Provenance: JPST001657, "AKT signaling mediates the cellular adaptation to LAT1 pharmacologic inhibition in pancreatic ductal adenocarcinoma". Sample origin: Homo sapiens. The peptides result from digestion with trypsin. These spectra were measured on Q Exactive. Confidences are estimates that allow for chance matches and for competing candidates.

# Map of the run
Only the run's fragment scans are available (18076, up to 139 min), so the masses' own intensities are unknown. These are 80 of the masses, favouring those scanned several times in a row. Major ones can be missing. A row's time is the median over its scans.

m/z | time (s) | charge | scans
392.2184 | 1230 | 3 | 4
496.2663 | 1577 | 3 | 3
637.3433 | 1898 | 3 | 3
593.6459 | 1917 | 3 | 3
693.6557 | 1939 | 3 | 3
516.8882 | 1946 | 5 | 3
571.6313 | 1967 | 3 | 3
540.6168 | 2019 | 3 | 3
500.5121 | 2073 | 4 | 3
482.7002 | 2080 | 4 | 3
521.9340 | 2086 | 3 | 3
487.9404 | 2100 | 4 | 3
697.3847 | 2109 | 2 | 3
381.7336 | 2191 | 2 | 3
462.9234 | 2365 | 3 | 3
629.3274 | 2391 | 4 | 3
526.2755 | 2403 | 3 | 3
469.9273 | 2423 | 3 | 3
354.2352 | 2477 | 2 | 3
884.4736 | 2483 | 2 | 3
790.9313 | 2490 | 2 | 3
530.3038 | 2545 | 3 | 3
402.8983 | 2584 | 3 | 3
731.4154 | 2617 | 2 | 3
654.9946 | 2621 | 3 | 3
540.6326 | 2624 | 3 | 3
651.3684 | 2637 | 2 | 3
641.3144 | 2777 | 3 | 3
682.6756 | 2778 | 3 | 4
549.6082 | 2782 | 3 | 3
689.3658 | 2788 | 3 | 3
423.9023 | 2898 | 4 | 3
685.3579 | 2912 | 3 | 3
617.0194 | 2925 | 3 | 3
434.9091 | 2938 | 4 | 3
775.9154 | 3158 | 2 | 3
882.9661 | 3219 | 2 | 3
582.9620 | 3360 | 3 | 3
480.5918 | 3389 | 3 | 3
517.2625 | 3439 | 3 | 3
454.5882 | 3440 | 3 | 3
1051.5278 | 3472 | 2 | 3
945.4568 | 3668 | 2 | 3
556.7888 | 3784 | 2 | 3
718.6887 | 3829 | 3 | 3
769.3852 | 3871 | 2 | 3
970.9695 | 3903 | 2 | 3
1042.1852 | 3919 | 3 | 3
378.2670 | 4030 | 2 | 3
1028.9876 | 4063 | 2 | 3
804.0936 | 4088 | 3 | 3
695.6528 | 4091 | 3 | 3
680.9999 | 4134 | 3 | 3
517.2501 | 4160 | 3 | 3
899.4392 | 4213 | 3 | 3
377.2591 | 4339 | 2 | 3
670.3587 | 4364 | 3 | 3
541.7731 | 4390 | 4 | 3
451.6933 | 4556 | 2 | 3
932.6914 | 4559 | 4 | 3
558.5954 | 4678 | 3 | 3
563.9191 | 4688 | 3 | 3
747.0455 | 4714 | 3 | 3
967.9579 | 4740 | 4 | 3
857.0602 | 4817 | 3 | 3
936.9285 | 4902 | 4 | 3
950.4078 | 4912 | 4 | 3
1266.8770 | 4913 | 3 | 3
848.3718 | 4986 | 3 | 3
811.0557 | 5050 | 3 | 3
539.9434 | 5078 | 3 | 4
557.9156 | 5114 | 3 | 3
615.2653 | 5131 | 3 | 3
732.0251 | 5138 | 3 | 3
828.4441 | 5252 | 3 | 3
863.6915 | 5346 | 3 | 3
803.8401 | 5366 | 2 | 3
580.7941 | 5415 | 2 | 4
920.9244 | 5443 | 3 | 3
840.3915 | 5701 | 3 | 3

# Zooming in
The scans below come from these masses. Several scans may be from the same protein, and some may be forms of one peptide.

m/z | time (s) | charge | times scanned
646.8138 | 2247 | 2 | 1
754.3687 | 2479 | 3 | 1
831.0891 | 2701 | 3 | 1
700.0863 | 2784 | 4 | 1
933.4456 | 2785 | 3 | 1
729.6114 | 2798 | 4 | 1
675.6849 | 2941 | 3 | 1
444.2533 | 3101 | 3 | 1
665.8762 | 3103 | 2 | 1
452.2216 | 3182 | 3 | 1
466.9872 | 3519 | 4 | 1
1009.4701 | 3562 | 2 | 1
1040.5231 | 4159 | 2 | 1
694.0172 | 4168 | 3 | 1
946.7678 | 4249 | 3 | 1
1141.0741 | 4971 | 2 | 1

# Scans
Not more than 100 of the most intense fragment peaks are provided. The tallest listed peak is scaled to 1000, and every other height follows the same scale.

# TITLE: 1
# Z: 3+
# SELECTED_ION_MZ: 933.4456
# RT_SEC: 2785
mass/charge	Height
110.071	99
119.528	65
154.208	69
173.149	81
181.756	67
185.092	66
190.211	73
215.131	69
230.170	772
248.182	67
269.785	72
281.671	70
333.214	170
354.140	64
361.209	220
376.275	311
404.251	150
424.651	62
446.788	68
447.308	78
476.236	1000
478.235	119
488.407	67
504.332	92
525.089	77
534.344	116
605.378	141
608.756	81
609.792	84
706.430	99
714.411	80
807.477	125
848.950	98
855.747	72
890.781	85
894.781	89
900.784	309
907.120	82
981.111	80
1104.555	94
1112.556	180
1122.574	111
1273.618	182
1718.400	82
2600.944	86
Likeliest peptide: (+229.16)-MDPAS(+79.97)SGEGRPVSGHTDTTASAK(+229.16) as its M+1 isotope
Confidence: 40%
Could also be: (+229.16)-MDPASS(+79.97)GEGRPVSGHTDTTASAK(+229.16) as its M+1 isotope (25%); (+229.16)-MDPASSGEGRPVS(+79.97)GHTDTTASAK(+229.16) as its M+1 isotope (10%); (+229.16)-MDPASSGEGRPVSGHT(+79.97)DTTASAK(+229.16) as its M+1 isotope (10%)
The doubt is over which residue is modified.
Source protein: G protein-regulated inducer of neurite outgrowth 1 (GPRIN1, Q7Z2K8)
What each peak is (best match):
476.24: b2+
230.17: whole tag
376.28: y1+
361.21: b1+
1112.56: y21-H3PO4++
333.21: a1+
605.38: y4+
807.48: y6+
534.34: y3+
706.43: y5+
110.07: imm H
848.95: y15-NH3++
447.31: y2+
354.14: int HTD

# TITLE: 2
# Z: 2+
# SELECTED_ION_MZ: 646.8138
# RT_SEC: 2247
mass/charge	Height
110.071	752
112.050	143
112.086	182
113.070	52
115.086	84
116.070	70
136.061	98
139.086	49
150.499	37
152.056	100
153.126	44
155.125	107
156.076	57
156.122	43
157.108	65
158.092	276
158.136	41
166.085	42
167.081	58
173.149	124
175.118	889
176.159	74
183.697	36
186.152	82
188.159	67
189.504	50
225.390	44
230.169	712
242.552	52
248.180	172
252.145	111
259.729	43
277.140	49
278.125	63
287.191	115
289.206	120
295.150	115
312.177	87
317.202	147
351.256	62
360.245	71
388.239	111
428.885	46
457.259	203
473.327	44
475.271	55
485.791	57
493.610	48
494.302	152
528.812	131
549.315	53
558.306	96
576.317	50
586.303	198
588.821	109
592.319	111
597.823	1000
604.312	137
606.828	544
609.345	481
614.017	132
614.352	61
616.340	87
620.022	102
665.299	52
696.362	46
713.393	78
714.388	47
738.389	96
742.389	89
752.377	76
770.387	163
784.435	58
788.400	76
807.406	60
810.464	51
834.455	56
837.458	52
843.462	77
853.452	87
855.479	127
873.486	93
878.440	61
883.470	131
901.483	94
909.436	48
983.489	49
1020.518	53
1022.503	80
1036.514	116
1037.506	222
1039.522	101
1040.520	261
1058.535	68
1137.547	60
Likeliest peptide: (+229.16)-SAS(+79.97)EPSLHR
Confidence: 95%
Source protein: Serine/threonine-protein kinase A-Raf (ARAF, P10398) (or a close relative)
What each peak is:
597.82: prec-H3PO4++
175.12: y1+
110.07: imm H
230.17: whole tag
609.35: y5+
158.09: y1-NH3+
457.26: b3-H3PO4+
586.30: b4-H3PO4+
112.09: imm R-NH3
770.39: b6-H3PO4+
317.20: b1+
883.47: b7-H3PO4+
289.21: a1+
295.15: y2-NH3+
388.24: b2+
592.32: y5-NH3+
738.39: y6+
312.18: y2+
360.25: a2+
157.11: y1-H2O+
878.44: y8-H3PO4+
807.41: y7-H3PO4+

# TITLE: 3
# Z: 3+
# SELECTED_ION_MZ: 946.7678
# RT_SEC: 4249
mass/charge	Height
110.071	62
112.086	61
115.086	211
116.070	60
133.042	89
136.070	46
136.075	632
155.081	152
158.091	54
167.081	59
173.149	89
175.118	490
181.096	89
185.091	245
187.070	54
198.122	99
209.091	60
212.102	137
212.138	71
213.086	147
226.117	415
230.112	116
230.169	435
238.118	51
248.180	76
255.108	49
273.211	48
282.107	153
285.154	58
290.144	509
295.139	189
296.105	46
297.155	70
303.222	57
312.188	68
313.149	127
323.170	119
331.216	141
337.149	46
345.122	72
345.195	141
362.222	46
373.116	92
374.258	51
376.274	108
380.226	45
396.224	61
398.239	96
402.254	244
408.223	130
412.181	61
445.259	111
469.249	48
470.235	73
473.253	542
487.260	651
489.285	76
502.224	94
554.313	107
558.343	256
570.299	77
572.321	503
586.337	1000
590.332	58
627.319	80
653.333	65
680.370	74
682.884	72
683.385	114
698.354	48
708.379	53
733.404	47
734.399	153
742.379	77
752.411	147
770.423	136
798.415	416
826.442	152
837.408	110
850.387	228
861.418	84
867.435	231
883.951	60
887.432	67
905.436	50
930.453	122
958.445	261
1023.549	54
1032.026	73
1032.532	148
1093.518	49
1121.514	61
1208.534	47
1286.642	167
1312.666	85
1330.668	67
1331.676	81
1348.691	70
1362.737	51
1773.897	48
Likeliest peptide: (+229.16)-DQLPDC(+57.02)YSTTPGGTLYATT(+79.97)PGGTR
Confidence: 90%
Could also be: (+229.16)-DQLPDC(+57.02)YSTTPGGTLYAT(+79.97)TPGGTR (5%)
The doubt is over which residue is modified.
Source protein: Eukaryotic translation initiation factor 4E-binding protein 3 (EIF4EBP3, O60516)
What each peak is (best match):
586.34: b3+
487.26: y5+
136.08: imm Y
473.25: b2+
175.12: y1+
230.17: whole tag
798.42: b5+
958.45: b6+
558.34: a3+
850.39: y17-H2O++
345.20: b1+
212.10: int PGG
770.42: a5+
313.15: int TPGG
930.45: a6+
683.39: b4+
445.26: a2+
373.12: int PDC(+57.02)
133.04: imm C(cam)
1331.68: y14-H3PO4+ iso1
742.38: y8-H3PO4+
570.30: y6-H3PO4+
470.24: y5-NH3+
1330.67: y14-H3PO4+
1121.51: b7+
112.09: imm R-NH3
158.09: y1-NH3+
905.44: y9-H3PO4+
1093.52: a7+
469.25: y5-H2O+
1208.53: b8+

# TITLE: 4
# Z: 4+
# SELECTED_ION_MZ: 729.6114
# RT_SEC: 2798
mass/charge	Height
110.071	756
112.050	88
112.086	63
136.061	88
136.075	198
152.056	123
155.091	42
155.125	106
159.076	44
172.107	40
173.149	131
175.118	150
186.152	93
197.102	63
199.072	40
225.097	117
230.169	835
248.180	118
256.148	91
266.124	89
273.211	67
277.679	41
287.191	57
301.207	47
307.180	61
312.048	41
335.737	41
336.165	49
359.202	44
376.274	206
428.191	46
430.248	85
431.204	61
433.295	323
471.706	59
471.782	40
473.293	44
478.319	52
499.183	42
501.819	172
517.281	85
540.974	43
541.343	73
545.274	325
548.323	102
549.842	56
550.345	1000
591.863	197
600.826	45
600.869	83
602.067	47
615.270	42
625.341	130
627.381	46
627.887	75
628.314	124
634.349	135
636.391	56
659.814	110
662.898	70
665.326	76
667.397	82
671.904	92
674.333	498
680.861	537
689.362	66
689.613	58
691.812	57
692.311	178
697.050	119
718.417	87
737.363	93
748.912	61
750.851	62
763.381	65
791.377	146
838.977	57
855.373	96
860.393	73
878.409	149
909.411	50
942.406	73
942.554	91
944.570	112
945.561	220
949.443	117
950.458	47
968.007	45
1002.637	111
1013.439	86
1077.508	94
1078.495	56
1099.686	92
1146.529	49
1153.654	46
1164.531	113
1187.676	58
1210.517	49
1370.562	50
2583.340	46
Likeliest peptide: (+229.16)-AEDM(+15.99)YSAQSHQAAT(+79.97)PPK(+229.16)DGK(+229.16)
Confidence: 80%
Could also be: (+229.16)-AEDM(+15.99)YSAQS(+79.97)HQAATPPK(+229.16)DGK(+229.16) (20%)
The doubt is over which residue is modified.
Source protein: G-protein coupled receptor family C group 5 member C (GPRC5C, Q9NQ84)
What each peak is (best match):
550.35: y6++
230.17: whole tag
110.07: imm H
545.27: b3+
433.30: y2+
376.27: y1+
136.08: imm Y
591.86: y7-H3PO4++
692.31: b4+
501.82: y5++
878.41: b6-CH4SO+
791.38: b5-CH4SO+
628.31: b4-CH4SO+
949.44: b7-CH4SO+
1164.53: b9-CH4SO+
1002.64: y5+
548.32: y3+
855.37: b5+
1077.51: b8-CH4SO+
1099.69: y6+
1013.44: b7+
517.28: a3+
430.25: b2+
667.40: int PPK(+229.16)D
942.41: b6+
541.34: y6-H2O++
662.90: y9-H3PO4++
273.21: a1+
838.98: y12-H3PO4++
1210.52: b9-H2O+
301.21: b1+
627.38: y8-H3PO4++

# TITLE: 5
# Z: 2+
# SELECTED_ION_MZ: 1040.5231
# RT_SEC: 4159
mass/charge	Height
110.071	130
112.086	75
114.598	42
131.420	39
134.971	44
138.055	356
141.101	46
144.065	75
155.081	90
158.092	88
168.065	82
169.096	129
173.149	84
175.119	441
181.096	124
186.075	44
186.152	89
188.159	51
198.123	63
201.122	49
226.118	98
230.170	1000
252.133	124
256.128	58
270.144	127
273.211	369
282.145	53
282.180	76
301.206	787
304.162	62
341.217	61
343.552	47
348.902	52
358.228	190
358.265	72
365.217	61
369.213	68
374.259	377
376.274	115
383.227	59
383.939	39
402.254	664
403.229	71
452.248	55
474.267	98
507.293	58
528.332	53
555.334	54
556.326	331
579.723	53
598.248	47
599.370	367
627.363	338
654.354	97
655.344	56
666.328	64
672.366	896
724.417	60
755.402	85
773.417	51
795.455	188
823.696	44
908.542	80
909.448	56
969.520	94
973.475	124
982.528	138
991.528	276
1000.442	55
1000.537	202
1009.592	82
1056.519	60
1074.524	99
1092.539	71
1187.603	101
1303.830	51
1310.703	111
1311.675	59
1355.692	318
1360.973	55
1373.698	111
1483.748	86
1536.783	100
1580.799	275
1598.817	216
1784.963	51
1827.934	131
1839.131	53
Likeliest peptide: (+229.16)-ATPGAPALTSMT(+79.97)PTAVER
Confidence: 65%
Could also be: (+229.16)-ATPGAPALTS(+79.97)MTPTAVER (30%)
The doubt is over which residue is modified.
Source protein: Protein HIRA (HIRA, P54198)
What each peak is (best match):
230.17: whole tag
672.37: y6+
301.21: b1+
402.25: b2+
175.12: y1+
374.26: a2+
273.21: a1+
599.37: a5+
627.36: b5+
556.33: b4+
1355.69: y13-H3PO4+
991.53: prec-H3PO4++
1580.80: y16-H3PO4+
795.46: b7+
169.10: int AP
270.14: int PTA
252.13: int PTA-H2O
973.48: y9-H3PO4+
1310.70: b12-H3PO4+
1187.60: y11-H3PO4+
1074.52: y10-H3PO4+
226.12: int PGA
474.27: y4+
654.35: y6-H2O+
155.08: int PG
158.09: y1-NH3+
1483.75: y15-H3PO4+
755.40: y7-H3PO4+
1009.59: b9+
908.54: b8+
282.18: int PAL
112.09: imm R-NH3
403.23: y3+
369.21: int PTAV
304.16: y2+
724.42: b6+
383.23: int PALT
507.29: int PGAPAL
256.13: int TPG
655.34: y6-NH3+
528.33: a4+
141.10: int AP-CO

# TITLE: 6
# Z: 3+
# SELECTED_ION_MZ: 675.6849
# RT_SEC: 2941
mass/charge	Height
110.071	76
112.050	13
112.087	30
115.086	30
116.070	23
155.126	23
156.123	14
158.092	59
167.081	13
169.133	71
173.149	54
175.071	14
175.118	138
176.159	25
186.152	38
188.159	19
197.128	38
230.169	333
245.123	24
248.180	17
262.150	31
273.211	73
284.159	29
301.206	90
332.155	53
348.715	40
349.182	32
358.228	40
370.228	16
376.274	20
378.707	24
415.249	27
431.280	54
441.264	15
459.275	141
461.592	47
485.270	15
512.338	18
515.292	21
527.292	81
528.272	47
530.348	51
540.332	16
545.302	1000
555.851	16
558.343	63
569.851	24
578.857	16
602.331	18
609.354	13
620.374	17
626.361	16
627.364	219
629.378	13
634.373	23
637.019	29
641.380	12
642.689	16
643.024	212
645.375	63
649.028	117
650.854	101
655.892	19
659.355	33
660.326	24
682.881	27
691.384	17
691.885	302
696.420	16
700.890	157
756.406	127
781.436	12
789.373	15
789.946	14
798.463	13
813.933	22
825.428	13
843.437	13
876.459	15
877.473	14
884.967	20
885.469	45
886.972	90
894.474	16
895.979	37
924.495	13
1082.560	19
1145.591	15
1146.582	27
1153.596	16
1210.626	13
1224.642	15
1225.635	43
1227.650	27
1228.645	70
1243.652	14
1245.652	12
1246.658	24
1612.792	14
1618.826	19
Likeliest peptide: (+229.16)-AGTVS(+79.97)PGK(+229.16)EDPVSSR
Confidence: 99%
Source protein: G protein-regulated inducer of neurite outgrowth 1 (GPRIN1, Q7Z2K8)
What each peak is:
545.30: y5+
230.17: whole tag
691.89: b10-H3PO4++
627.36: b5-H3PO4+
643.02: prec-H3PO4+++
459.28: b3+
175.12: y1+
756.41: int PGK(+229.16)ED
650.85: y10++
301.21: b1+
527.29: y5-H2O+
273.21: a1+
169.13: int PV-CO
558.34: b4+
158.09: y1-NH3+
431.28: a3+
332.16: y3-NH3+
530.35: a4+
528.27: y5-NH3+
358.23: b2+
197.13: int PV
659.36: int GK(+229.16)ED
349.18: y3+
262.15: y2+
112.09: imm R-NH3
284.16: int PVS
245.12: y2-NH3+
569.85: b8-H3PO4++
660.33: y6+
634.37: b9-H3PO4++
813.93: y14-H3PO4++
512.34: int PGK(+229.16)
602.33: y9++
540.33: b4-H2O+
441.26: b3-H2O+
789.37: y7+
175.07: int SS
789.95: b12-H3PO4++
641.38: int PGK(+229.16)E
781.44: b7-H3PO4+

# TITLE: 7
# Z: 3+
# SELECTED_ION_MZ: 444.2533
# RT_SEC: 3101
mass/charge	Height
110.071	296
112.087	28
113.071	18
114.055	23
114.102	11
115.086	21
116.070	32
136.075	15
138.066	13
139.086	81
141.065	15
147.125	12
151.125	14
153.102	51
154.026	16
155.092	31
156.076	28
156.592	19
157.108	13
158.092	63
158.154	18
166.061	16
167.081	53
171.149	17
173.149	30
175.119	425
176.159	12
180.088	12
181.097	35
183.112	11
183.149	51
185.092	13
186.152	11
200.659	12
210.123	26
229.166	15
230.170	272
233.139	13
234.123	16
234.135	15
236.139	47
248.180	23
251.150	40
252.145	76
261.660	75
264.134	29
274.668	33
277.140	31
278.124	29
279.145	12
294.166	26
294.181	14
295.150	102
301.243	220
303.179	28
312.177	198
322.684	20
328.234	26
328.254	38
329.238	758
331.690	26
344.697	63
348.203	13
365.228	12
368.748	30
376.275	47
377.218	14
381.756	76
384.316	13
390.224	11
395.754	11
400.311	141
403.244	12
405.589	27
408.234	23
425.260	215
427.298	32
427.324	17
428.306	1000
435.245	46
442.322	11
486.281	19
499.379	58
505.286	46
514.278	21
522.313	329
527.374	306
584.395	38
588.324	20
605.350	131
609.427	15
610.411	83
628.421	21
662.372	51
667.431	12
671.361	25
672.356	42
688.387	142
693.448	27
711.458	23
Likeliest peptide: (+229.16)-VVVTT(+79.97)PLHR
Confidence: 99%
Source protein: Myb-related protein B (MYBL2, P10244)
What each peak is:
428.31: b2+
329.24: b1+
175.12: y1+
522.31: y4+
527.37: b3+
110.07: imm H
230.17: whole tag
301.24: a1+
425.26: y3+
312.18: y2+
400.31: a2+
605.35: y5-H3PO4+
295.15: y2-NH3+
610.41: b4-H2O+
261.66: y4++
158.09: y1-NH3+
499.38: a3+
505.29: y4-NH3+
251.15: int LH
303.18: y5-H3PO4++
112.09: imm R-NH3
294.17: y2-H2O+
711.46: b5-H3PO4+
408.23: y3-NH3+
628.42: b4+
156.59: y2++
157.11: y1-H2O+
348.20: int PLH

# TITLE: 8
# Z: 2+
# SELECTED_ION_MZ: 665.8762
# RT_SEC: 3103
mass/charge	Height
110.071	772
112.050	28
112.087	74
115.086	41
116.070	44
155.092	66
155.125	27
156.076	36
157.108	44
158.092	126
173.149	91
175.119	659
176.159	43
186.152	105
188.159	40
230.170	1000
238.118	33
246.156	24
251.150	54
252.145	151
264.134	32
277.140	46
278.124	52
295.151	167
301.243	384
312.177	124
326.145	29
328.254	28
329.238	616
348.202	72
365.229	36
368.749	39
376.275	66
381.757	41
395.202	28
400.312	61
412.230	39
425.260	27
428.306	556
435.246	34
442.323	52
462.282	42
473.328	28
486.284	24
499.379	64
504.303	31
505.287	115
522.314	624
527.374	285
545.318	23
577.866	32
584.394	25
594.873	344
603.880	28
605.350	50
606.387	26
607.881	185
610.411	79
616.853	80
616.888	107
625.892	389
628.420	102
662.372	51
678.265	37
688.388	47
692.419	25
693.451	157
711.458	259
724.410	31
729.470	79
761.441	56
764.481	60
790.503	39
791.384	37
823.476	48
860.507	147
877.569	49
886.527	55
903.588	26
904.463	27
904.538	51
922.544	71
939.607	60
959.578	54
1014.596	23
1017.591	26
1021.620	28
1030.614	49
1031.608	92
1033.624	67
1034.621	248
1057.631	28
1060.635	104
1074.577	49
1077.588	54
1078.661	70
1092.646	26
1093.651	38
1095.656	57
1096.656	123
The same neutral mass as scan 7, in a different charge state and at about the same time. Recurring here: that scan's b1+, b2+, b3+, b4+, y1+, y2+, y3+ and y4+.
Likeliest peptide: (+229.16)-VVVTT(+79.97)PLHR
Confidence: 99%
Source protein: Myb-related protein B (MYBL2, P10244)
What each peak is:
230.17: whole tag
110.07: imm H
175.12: y1+
522.31: y4+
329.24: b1+
428.31: b2+
301.24: a1+
527.37: b3+
711.46: b5-H3PO4+
295.15: y2-NH3+
158.09: y1-NH3+
312.18: y2+
505.29: y4-NH3+
616.89: prec-H3PO4++
628.42: b4+
610.41: b4-H2O+
112.09: imm R-NH3
348.20: int PLH
499.38: a3+
400.31: a2+
251.15: int LH
904.54: y8-H3PO4+
605.35: y5-H3PO4+
157.11: y1-H2O+
504.30: y4-H2O+
425.26: y3+

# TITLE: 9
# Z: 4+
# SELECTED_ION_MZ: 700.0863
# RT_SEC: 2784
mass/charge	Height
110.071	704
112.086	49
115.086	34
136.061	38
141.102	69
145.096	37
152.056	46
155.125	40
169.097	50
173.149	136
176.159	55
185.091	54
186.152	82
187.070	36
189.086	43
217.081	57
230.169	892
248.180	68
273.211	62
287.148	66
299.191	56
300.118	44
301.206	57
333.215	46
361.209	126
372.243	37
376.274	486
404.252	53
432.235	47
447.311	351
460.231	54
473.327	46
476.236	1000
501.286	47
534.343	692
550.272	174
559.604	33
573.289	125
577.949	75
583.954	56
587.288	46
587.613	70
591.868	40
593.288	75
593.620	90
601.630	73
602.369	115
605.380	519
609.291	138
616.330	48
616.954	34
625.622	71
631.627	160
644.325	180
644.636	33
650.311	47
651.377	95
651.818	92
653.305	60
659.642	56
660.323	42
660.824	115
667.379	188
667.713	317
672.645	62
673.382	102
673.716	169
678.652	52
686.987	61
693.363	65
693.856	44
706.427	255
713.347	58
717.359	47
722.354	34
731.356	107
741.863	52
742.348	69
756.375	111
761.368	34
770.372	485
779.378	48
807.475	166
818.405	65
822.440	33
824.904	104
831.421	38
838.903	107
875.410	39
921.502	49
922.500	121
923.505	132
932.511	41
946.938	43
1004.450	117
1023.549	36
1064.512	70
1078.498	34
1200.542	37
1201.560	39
Likeliest peptide: (+229.16)-MDPASSGEGRPVS(+79.97)GHTDTTASAK(+229.16)
Confidence: 99%
Source protein: G protein-regulated inducer of neurite outgrowth 1 (GPRIN1, Q7Z2K8)
What each peak is:
476.24: b2+
230.17: whole tag
110.07: imm H
534.34: y3+
605.38: y4+
376.27: y1+
770.37: b14-H3PO4++
447.31: y2+
706.43: y5+
644.33: b4+
807.48: y6+
609.29: b10++
923.51: y7+ iso1
361.21: b1+
573.29: b3+
922.50: y7+
1004.45: b8+
838.90: b15-H3PO4++
731.36: b5+
141.10: int PA-CO
742.35: y12++
693.36: y12-H3PO4++
713.35: b5-H2O+
217.08: int TD
741.86: b13-H3PO4++
169.10: int PA
112.09: imm R-NH3
616.33: a4+
333.22: a1+
189.09: int TD-CO
946.94: b17-H3PO4++
875.41: b7+
1200.54: b10-NH3+
187.07: int GE
1023.55: y8+

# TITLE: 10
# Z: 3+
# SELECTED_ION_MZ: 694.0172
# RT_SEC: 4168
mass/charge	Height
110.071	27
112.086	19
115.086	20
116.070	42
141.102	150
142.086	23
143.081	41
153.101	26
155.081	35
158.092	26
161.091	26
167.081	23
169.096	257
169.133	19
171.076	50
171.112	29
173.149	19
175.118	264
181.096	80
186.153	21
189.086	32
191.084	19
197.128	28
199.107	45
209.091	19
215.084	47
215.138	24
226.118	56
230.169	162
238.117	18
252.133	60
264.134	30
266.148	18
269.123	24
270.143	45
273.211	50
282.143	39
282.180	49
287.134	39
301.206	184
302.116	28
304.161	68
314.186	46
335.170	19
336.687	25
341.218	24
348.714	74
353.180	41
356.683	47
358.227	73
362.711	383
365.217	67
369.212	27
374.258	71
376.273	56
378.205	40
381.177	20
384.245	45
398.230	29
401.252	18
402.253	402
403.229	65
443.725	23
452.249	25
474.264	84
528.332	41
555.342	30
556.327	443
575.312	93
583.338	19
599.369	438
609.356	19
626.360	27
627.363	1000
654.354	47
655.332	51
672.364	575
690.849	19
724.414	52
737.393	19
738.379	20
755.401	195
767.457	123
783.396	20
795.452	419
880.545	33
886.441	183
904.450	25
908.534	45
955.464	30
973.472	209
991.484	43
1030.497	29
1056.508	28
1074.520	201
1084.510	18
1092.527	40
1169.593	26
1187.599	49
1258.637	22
Likeliest peptide: (+229.16)-ATPGAPALTSMT(+79.97)PTAVER
Confidence: 98%
Source protein: Protein HIRA (HIRA, P54198)
What each peak is:
627.36: b5+
672.36: y6+
556.33: b4+
599.37: a5+
795.45: b7+
402.25: b2+
175.12: y1+
169.10: int AP
973.47: y9-H3PO4+
1074.52: y10-H3PO4+
755.40: y7-H3PO4+
301.21: b1+
886.44: y8-H3PO4+
230.17: whole tag
141.10: int AP-CO
767.46: a7+
575.31: y5+
474.26: y4+
181.10: int TP-H2O
374.26: a2+
304.16: y2+
403.23: y3+
252.13: int PTA-H2O
226.12: int PGA
724.41: b6+
655.33: y6-NH3+
273.21: a1+
171.08: int TS-H2O
1187.60: y11-H3PO4+
282.18: int PAL
654.35: y6-H2O+
270.14: int PTA
908.53: b8+
199.11: int TP
384.25: b2-H2O+
528.33: a4+
378.21: y7-H3PO4++
287.13: y2-NH3+
155.08: int PG
880.55: a8+
189.09: int TS
171.11: int AV
197.13: int LT-H2O
369.21: int PTAV
161.09: int TS-CO
158.09: y1-NH3+
336.69: y6++
215.14: int LT
443.73: y8-H3PO4++
1258.64: y12-H3PO4+
609.36: b5-H2O+
112.09: imm R-NH3

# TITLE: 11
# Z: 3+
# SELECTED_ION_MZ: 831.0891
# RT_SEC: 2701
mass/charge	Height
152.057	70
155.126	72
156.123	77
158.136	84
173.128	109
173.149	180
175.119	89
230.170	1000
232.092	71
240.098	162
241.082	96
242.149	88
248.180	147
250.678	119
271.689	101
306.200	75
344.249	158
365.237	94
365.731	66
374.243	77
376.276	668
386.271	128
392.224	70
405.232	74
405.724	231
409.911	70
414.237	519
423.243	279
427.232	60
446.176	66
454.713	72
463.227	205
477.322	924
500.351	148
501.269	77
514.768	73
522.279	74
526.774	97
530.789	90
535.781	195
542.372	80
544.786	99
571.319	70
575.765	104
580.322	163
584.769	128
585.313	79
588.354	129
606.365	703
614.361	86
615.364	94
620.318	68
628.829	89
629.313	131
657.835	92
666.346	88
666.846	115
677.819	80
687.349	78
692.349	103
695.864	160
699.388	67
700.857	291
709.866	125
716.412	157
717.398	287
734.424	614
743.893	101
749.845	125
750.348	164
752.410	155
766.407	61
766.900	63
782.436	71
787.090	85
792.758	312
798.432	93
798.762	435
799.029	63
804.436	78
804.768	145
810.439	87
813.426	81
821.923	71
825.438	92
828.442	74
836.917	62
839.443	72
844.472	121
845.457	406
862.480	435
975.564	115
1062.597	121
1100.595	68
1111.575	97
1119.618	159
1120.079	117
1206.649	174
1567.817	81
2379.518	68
Likeliest peptide: (+229.16)-RRS(+79.97)TDSSSVSGSLQQETK(+229.16)
Confidence: 70%
Could also be: (+229.16)-RRSTDSS(+79.97)SVSGSLQQETK(+229.16) (15%); (+229.16)-RRSTDS(+79.97)SSVSGSLQQETK(+229.16) (5%)
The doubt is over which residue is modified.
Source protein: Caspase activity and apoptosis inhibitor 1 (CAAP1, Q9H8G2)
What each peak is (best match):
230.17: whole tag
477.32: y2+
606.37: y3+
376.28: y1+
734.42: y4+
414.24: b5-H3PO4++
862.48: y5+
845.46: y5-NH3+
717.40: y4-NH3+
463.23: b5++
1206.65: y9+
750.35: b12-H2O++ iso1
1119.62: y8+
716.41: y4-H2O+
588.35: y3-H2O+
386.27: b1+
584.77: b8-H2O++
749.85: b12-H2O++
709.87: b12-H3PO4++
844.47: y5-H2O+
1062.60: y7+
666.85: b11-H3PO4++ iso1
975.56: y6+
692.35: b3-NH3+
271.69: b2++
544.79: b8-H3PO4++
798.43: prec-H3PO4+++
242.15: int LQ
666.35: b11-H3PO4++
677.82: b10-H2O++
542.37: b2+
501.27: b7-H3PO4++
306.20: b3-H3PO4++
454.71: b5-NH3++
232.09: int SGS
766.41: b13-H3PO4++

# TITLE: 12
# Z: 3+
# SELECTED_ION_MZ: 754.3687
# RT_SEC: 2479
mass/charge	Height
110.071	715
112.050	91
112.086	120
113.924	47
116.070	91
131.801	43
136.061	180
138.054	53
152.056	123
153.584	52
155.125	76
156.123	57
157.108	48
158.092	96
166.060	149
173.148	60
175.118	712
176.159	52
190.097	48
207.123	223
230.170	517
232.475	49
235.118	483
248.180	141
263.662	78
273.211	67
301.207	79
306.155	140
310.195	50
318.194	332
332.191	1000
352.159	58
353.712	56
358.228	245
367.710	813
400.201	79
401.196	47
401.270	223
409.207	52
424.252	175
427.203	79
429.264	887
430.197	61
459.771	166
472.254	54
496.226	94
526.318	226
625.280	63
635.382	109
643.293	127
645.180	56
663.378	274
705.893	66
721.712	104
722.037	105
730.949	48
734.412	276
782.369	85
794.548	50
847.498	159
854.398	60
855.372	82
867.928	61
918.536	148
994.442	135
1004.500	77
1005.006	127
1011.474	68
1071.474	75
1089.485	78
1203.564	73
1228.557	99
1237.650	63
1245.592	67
Likeliest peptide: (+229.16)-AGAPHALAPHPDRFS(+79.97)HDR
Confidence: 99%
Source protein: Ubiquitin carboxyl-terminal hydrolase 42 (USP42, Q9H9J4)
What each peak is:
332.19: b5++
429.26: b3+
367.71: b6++
110.07: imm H
175.12: y1+
230.17: whole tag
235.12: int PH
734.41: b6+
663.38: b5+
358.23: b2+
526.32: b4+
207.12: int PH-CO
401.27: a3+
424.25: b7++
459.77: b8++
847.50: b7+
918.54: b8+
306.16: int APH
643.29: y5-H3PO4+
112.09: imm R-NH3
635.38: a5+
721.71: prec-H3PO4+++
158.09: y1-NH3+
496.23: y4-H3PO4+
400.20: y6-H3PO4++
301.21: b1+
427.20: y3+
1011.47: y8-H3PO4+
1245.59: y10-H3PO4+
273.21: a1+
867.93: y15-H3PO4++
157.11: y1-H2O+

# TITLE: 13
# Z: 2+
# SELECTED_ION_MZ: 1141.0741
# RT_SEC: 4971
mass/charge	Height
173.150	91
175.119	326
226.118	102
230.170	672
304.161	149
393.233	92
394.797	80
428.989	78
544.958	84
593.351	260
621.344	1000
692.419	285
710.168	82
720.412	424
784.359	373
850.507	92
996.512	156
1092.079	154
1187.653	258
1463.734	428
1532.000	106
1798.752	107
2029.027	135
Likeliest peptide: (+229.16)-NC(+57.02)SRAATVM(+15.99)INC(+57.02)LLQER
Confidence: 60%
Source protein: Maestro heat-like repeat-containing protein family member 1 (MROH1, Q8NDA8), if the peptide is right
What each peak is:
230.17: whole tag
1463.73: b11+
175.12: y1+
304.16: y2+

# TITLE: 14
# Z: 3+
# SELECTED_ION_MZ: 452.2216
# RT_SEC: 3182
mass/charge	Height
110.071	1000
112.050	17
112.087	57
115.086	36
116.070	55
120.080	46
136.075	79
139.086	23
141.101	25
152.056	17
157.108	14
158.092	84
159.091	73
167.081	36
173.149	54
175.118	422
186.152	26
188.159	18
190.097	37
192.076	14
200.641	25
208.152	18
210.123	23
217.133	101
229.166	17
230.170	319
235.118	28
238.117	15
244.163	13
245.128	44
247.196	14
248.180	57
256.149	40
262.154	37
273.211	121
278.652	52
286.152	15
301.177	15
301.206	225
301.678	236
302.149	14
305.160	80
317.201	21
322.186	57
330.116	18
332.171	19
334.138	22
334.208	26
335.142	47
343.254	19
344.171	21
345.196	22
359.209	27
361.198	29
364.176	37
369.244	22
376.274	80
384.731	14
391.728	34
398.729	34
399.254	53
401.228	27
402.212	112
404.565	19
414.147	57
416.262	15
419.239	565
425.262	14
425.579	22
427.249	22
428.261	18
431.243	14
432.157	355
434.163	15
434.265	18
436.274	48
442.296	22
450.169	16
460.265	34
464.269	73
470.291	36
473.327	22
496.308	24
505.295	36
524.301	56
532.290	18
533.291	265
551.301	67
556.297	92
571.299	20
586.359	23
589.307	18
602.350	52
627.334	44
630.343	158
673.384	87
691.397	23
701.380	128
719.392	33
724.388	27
Likeliest peptide: (+229.16)-AYS(+79.97)PAHPFR
Confidence: 99%
Source protein: E3 ubiquitin-protein ligase ZNRF3 (ZNRF3, Q9ULT6)
What each peak is:
110.07: imm H
419.24: y3+
175.12: y1+
230.17: whole tag
533.29: b3-H3PO4+
301.21: b1+
630.34: b4-H3PO4+
701.38: b5-H3PO4+
273.21: a1+
402.21: y3-NH3+
217.13: int PF-CO
556.30: y4+
158.09: y1-NH3+
305.16: y2-NH3+
136.08: imm Y
464.27: b2+
112.09: imm R-NH3
322.19: y2+
278.65: y4++
436.27: a2+
120.08: imm F
627.33: y5+
245.13: int PF
235.12: int HP
401.23: y3-H2O+
724.39: y6+
210.12: y3++
157.11: y1-H2O+

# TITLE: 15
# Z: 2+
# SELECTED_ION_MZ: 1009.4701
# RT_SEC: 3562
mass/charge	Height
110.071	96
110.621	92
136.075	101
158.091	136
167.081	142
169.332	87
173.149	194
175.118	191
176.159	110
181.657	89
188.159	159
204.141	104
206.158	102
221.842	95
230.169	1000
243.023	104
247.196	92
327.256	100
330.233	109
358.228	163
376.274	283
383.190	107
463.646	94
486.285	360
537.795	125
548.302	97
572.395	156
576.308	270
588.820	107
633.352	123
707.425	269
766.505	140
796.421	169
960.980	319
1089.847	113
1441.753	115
Likeliest peptide: (+229.16)-QQFYHS(+79.97)VQDLSGGSR
Confidence: 85%
Source protein: Serine/threonine-protein kinase A-Raf (ARAF, P10398)
What each peak is:
230.17: whole tag
486.29: b2+
576.31: y6+
175.12: y1+
796.42: b4+
358.23: b1+
158.09: y1-NH3+
633.35: b3+
330.23: a1+
136.08: imm Y
110.07: imm H

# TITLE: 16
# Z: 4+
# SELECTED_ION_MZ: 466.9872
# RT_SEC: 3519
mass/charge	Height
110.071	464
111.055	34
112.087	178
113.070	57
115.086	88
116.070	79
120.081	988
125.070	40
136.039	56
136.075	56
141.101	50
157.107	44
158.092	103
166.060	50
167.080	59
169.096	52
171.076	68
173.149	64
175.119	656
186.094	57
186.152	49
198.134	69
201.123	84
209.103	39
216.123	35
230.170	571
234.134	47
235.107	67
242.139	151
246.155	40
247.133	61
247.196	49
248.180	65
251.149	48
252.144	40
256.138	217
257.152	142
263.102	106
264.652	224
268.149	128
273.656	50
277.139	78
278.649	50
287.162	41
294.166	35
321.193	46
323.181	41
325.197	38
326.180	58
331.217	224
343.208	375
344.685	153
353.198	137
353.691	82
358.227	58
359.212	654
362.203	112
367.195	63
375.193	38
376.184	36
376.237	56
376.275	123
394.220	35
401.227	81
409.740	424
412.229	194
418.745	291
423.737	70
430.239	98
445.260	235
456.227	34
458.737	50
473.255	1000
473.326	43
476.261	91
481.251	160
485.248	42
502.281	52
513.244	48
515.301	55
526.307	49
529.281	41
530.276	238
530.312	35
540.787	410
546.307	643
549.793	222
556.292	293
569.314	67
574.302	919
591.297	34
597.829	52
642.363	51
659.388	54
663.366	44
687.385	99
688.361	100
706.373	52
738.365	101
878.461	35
Likeliest peptide: (+229.16)-ENTLFDIHRS(+79.97)PAR
Confidence: 85%
Could also be: (+229.16)-ENT(+79.97)LFDIHRSPAR (10%)
The doubt is over which residue is modified.
Source protein: ATPase family AAA domain-containing protein 2B (ATAD2B, Q9ULI0)
What each peak is (best match):
473.26: b2+
120.08: imm F
574.30: b3+
175.12: y1+
359.21: b1+
546.31: a3+
230.17: whole tag
110.07: imm H
409.74: y7-H3PO4++
540.79: y9-H3PO4++
343.21: y3+
556.29: b3-H2O+
445.26: a2+
331.22: a1+
412.23: y4-H3PO4+
112.09: imm R-NH3
353.20: y6-H3PO4++
263.10: int FD
158.09: y1-NH3+
687.39: b4+
235.11: int FD-CO
326.18: y3-NH3+
659.39: a4+
169.10: int PA
141.10: int PA-CO
251.15: int IH
513.24: int FDIH
157.11: y1-H2O+
246.16: y2+
325.20: y3-H2O+
376.18: int LFD
294.17: int HR
456.23: b2-NH3+

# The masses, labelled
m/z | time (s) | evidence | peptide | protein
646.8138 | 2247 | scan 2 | (+229.16)-SAS(+79.97)EPSLHR | ARAF (or a close relative)
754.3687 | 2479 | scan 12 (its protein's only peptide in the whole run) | (+229.16)-AGAPHALAPHPDRFS(+79.97)HDR | USP42 (rests on one peptide)
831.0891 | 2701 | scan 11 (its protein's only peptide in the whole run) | (+229.16)-RRS(+79.97)TDSSSVSGSLQQETK(+229.16) (site uncertain) | CAAP1 (rests on one peptide)
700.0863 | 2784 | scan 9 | (+229.16)-MDPASSGEGRPVS(+79.97)GHTDTTASAK(+229.16) | GPRIN1
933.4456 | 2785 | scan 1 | (+229.16)-MDPAS(+79.97)SGEGRPVSGHTDTTASAK(+229.16) as its M+1 isotope (site uncertain) | GPRIN1
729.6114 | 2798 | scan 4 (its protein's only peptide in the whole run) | (+229.16)-AEDM(+15.99)YSAQSHQAAT(+79.97)PPK(+229.16)DGK(+229.16) (site uncertain) | GPRC5C (rests on one peptide)
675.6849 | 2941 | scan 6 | (+229.16)-AGTVS(+79.97)PGK(+229.16)EDPVSSR | GPRIN1
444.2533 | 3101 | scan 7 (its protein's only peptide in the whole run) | (+229.16)-VVVTT(+79.97)PLHR | MYBL2 (rests on one peptide)
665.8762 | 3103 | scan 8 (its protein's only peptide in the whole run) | (+229.16)-VVVTT(+79.97)PLHR | MYBL2 (rests on one peptide)
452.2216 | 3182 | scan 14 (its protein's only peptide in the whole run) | (+229.16)-AYS(+79.97)PAHPFR | ZNRF3 (rests on one peptide)
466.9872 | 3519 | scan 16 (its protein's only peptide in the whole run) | (+229.16)-ENTLFDIHRS(+79.97)PAR (site uncertain) | ATAD2B (rests on one peptide)
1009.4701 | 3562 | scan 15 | (+229.16)-QQFYHS(+79.97)VQDLSGGSR | ARAF
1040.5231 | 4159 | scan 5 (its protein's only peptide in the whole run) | (+229.16)-ATPGAPALTSMT(+79.97)PTAVER (site uncertain) | HIRA (rests on one peptide)
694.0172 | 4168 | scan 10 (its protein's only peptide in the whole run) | (+229.16)-ATPGAPALTSMT(+79.97)PTAVER | HIRA (rests on one peptide)
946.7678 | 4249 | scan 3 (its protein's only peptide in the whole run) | (+229.16)-DQLPDC(+57.02)YSTTPGGTLYATT(+79.97)PGGTR (site uncertain) | EIF4EBP3 (rests on one peptide)
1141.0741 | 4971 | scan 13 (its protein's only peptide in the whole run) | (+229.16)-NC(+57.02)SRAATVM(+15.99)INC(+57.02)LLQER (uncertain) | MROH1, if the peptide is right (rests on one peptide)

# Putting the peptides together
- Scans 1, 6 and 9: 2 peptides of G protein-regulated inducer of neurite outgrowth 1 (GPRIN1, Q7Z2K8). These scans cover residues 377-399 and 448-462 of its 1008 residues.
- Scans 2 and 15: 2 peptides of Serine/threonine-protein kinase A-Raf (ARAF, P10398). These scans cover residues 152-166 and 580-588 of its 606 residues. 1 of the peptides could also come from a close relative.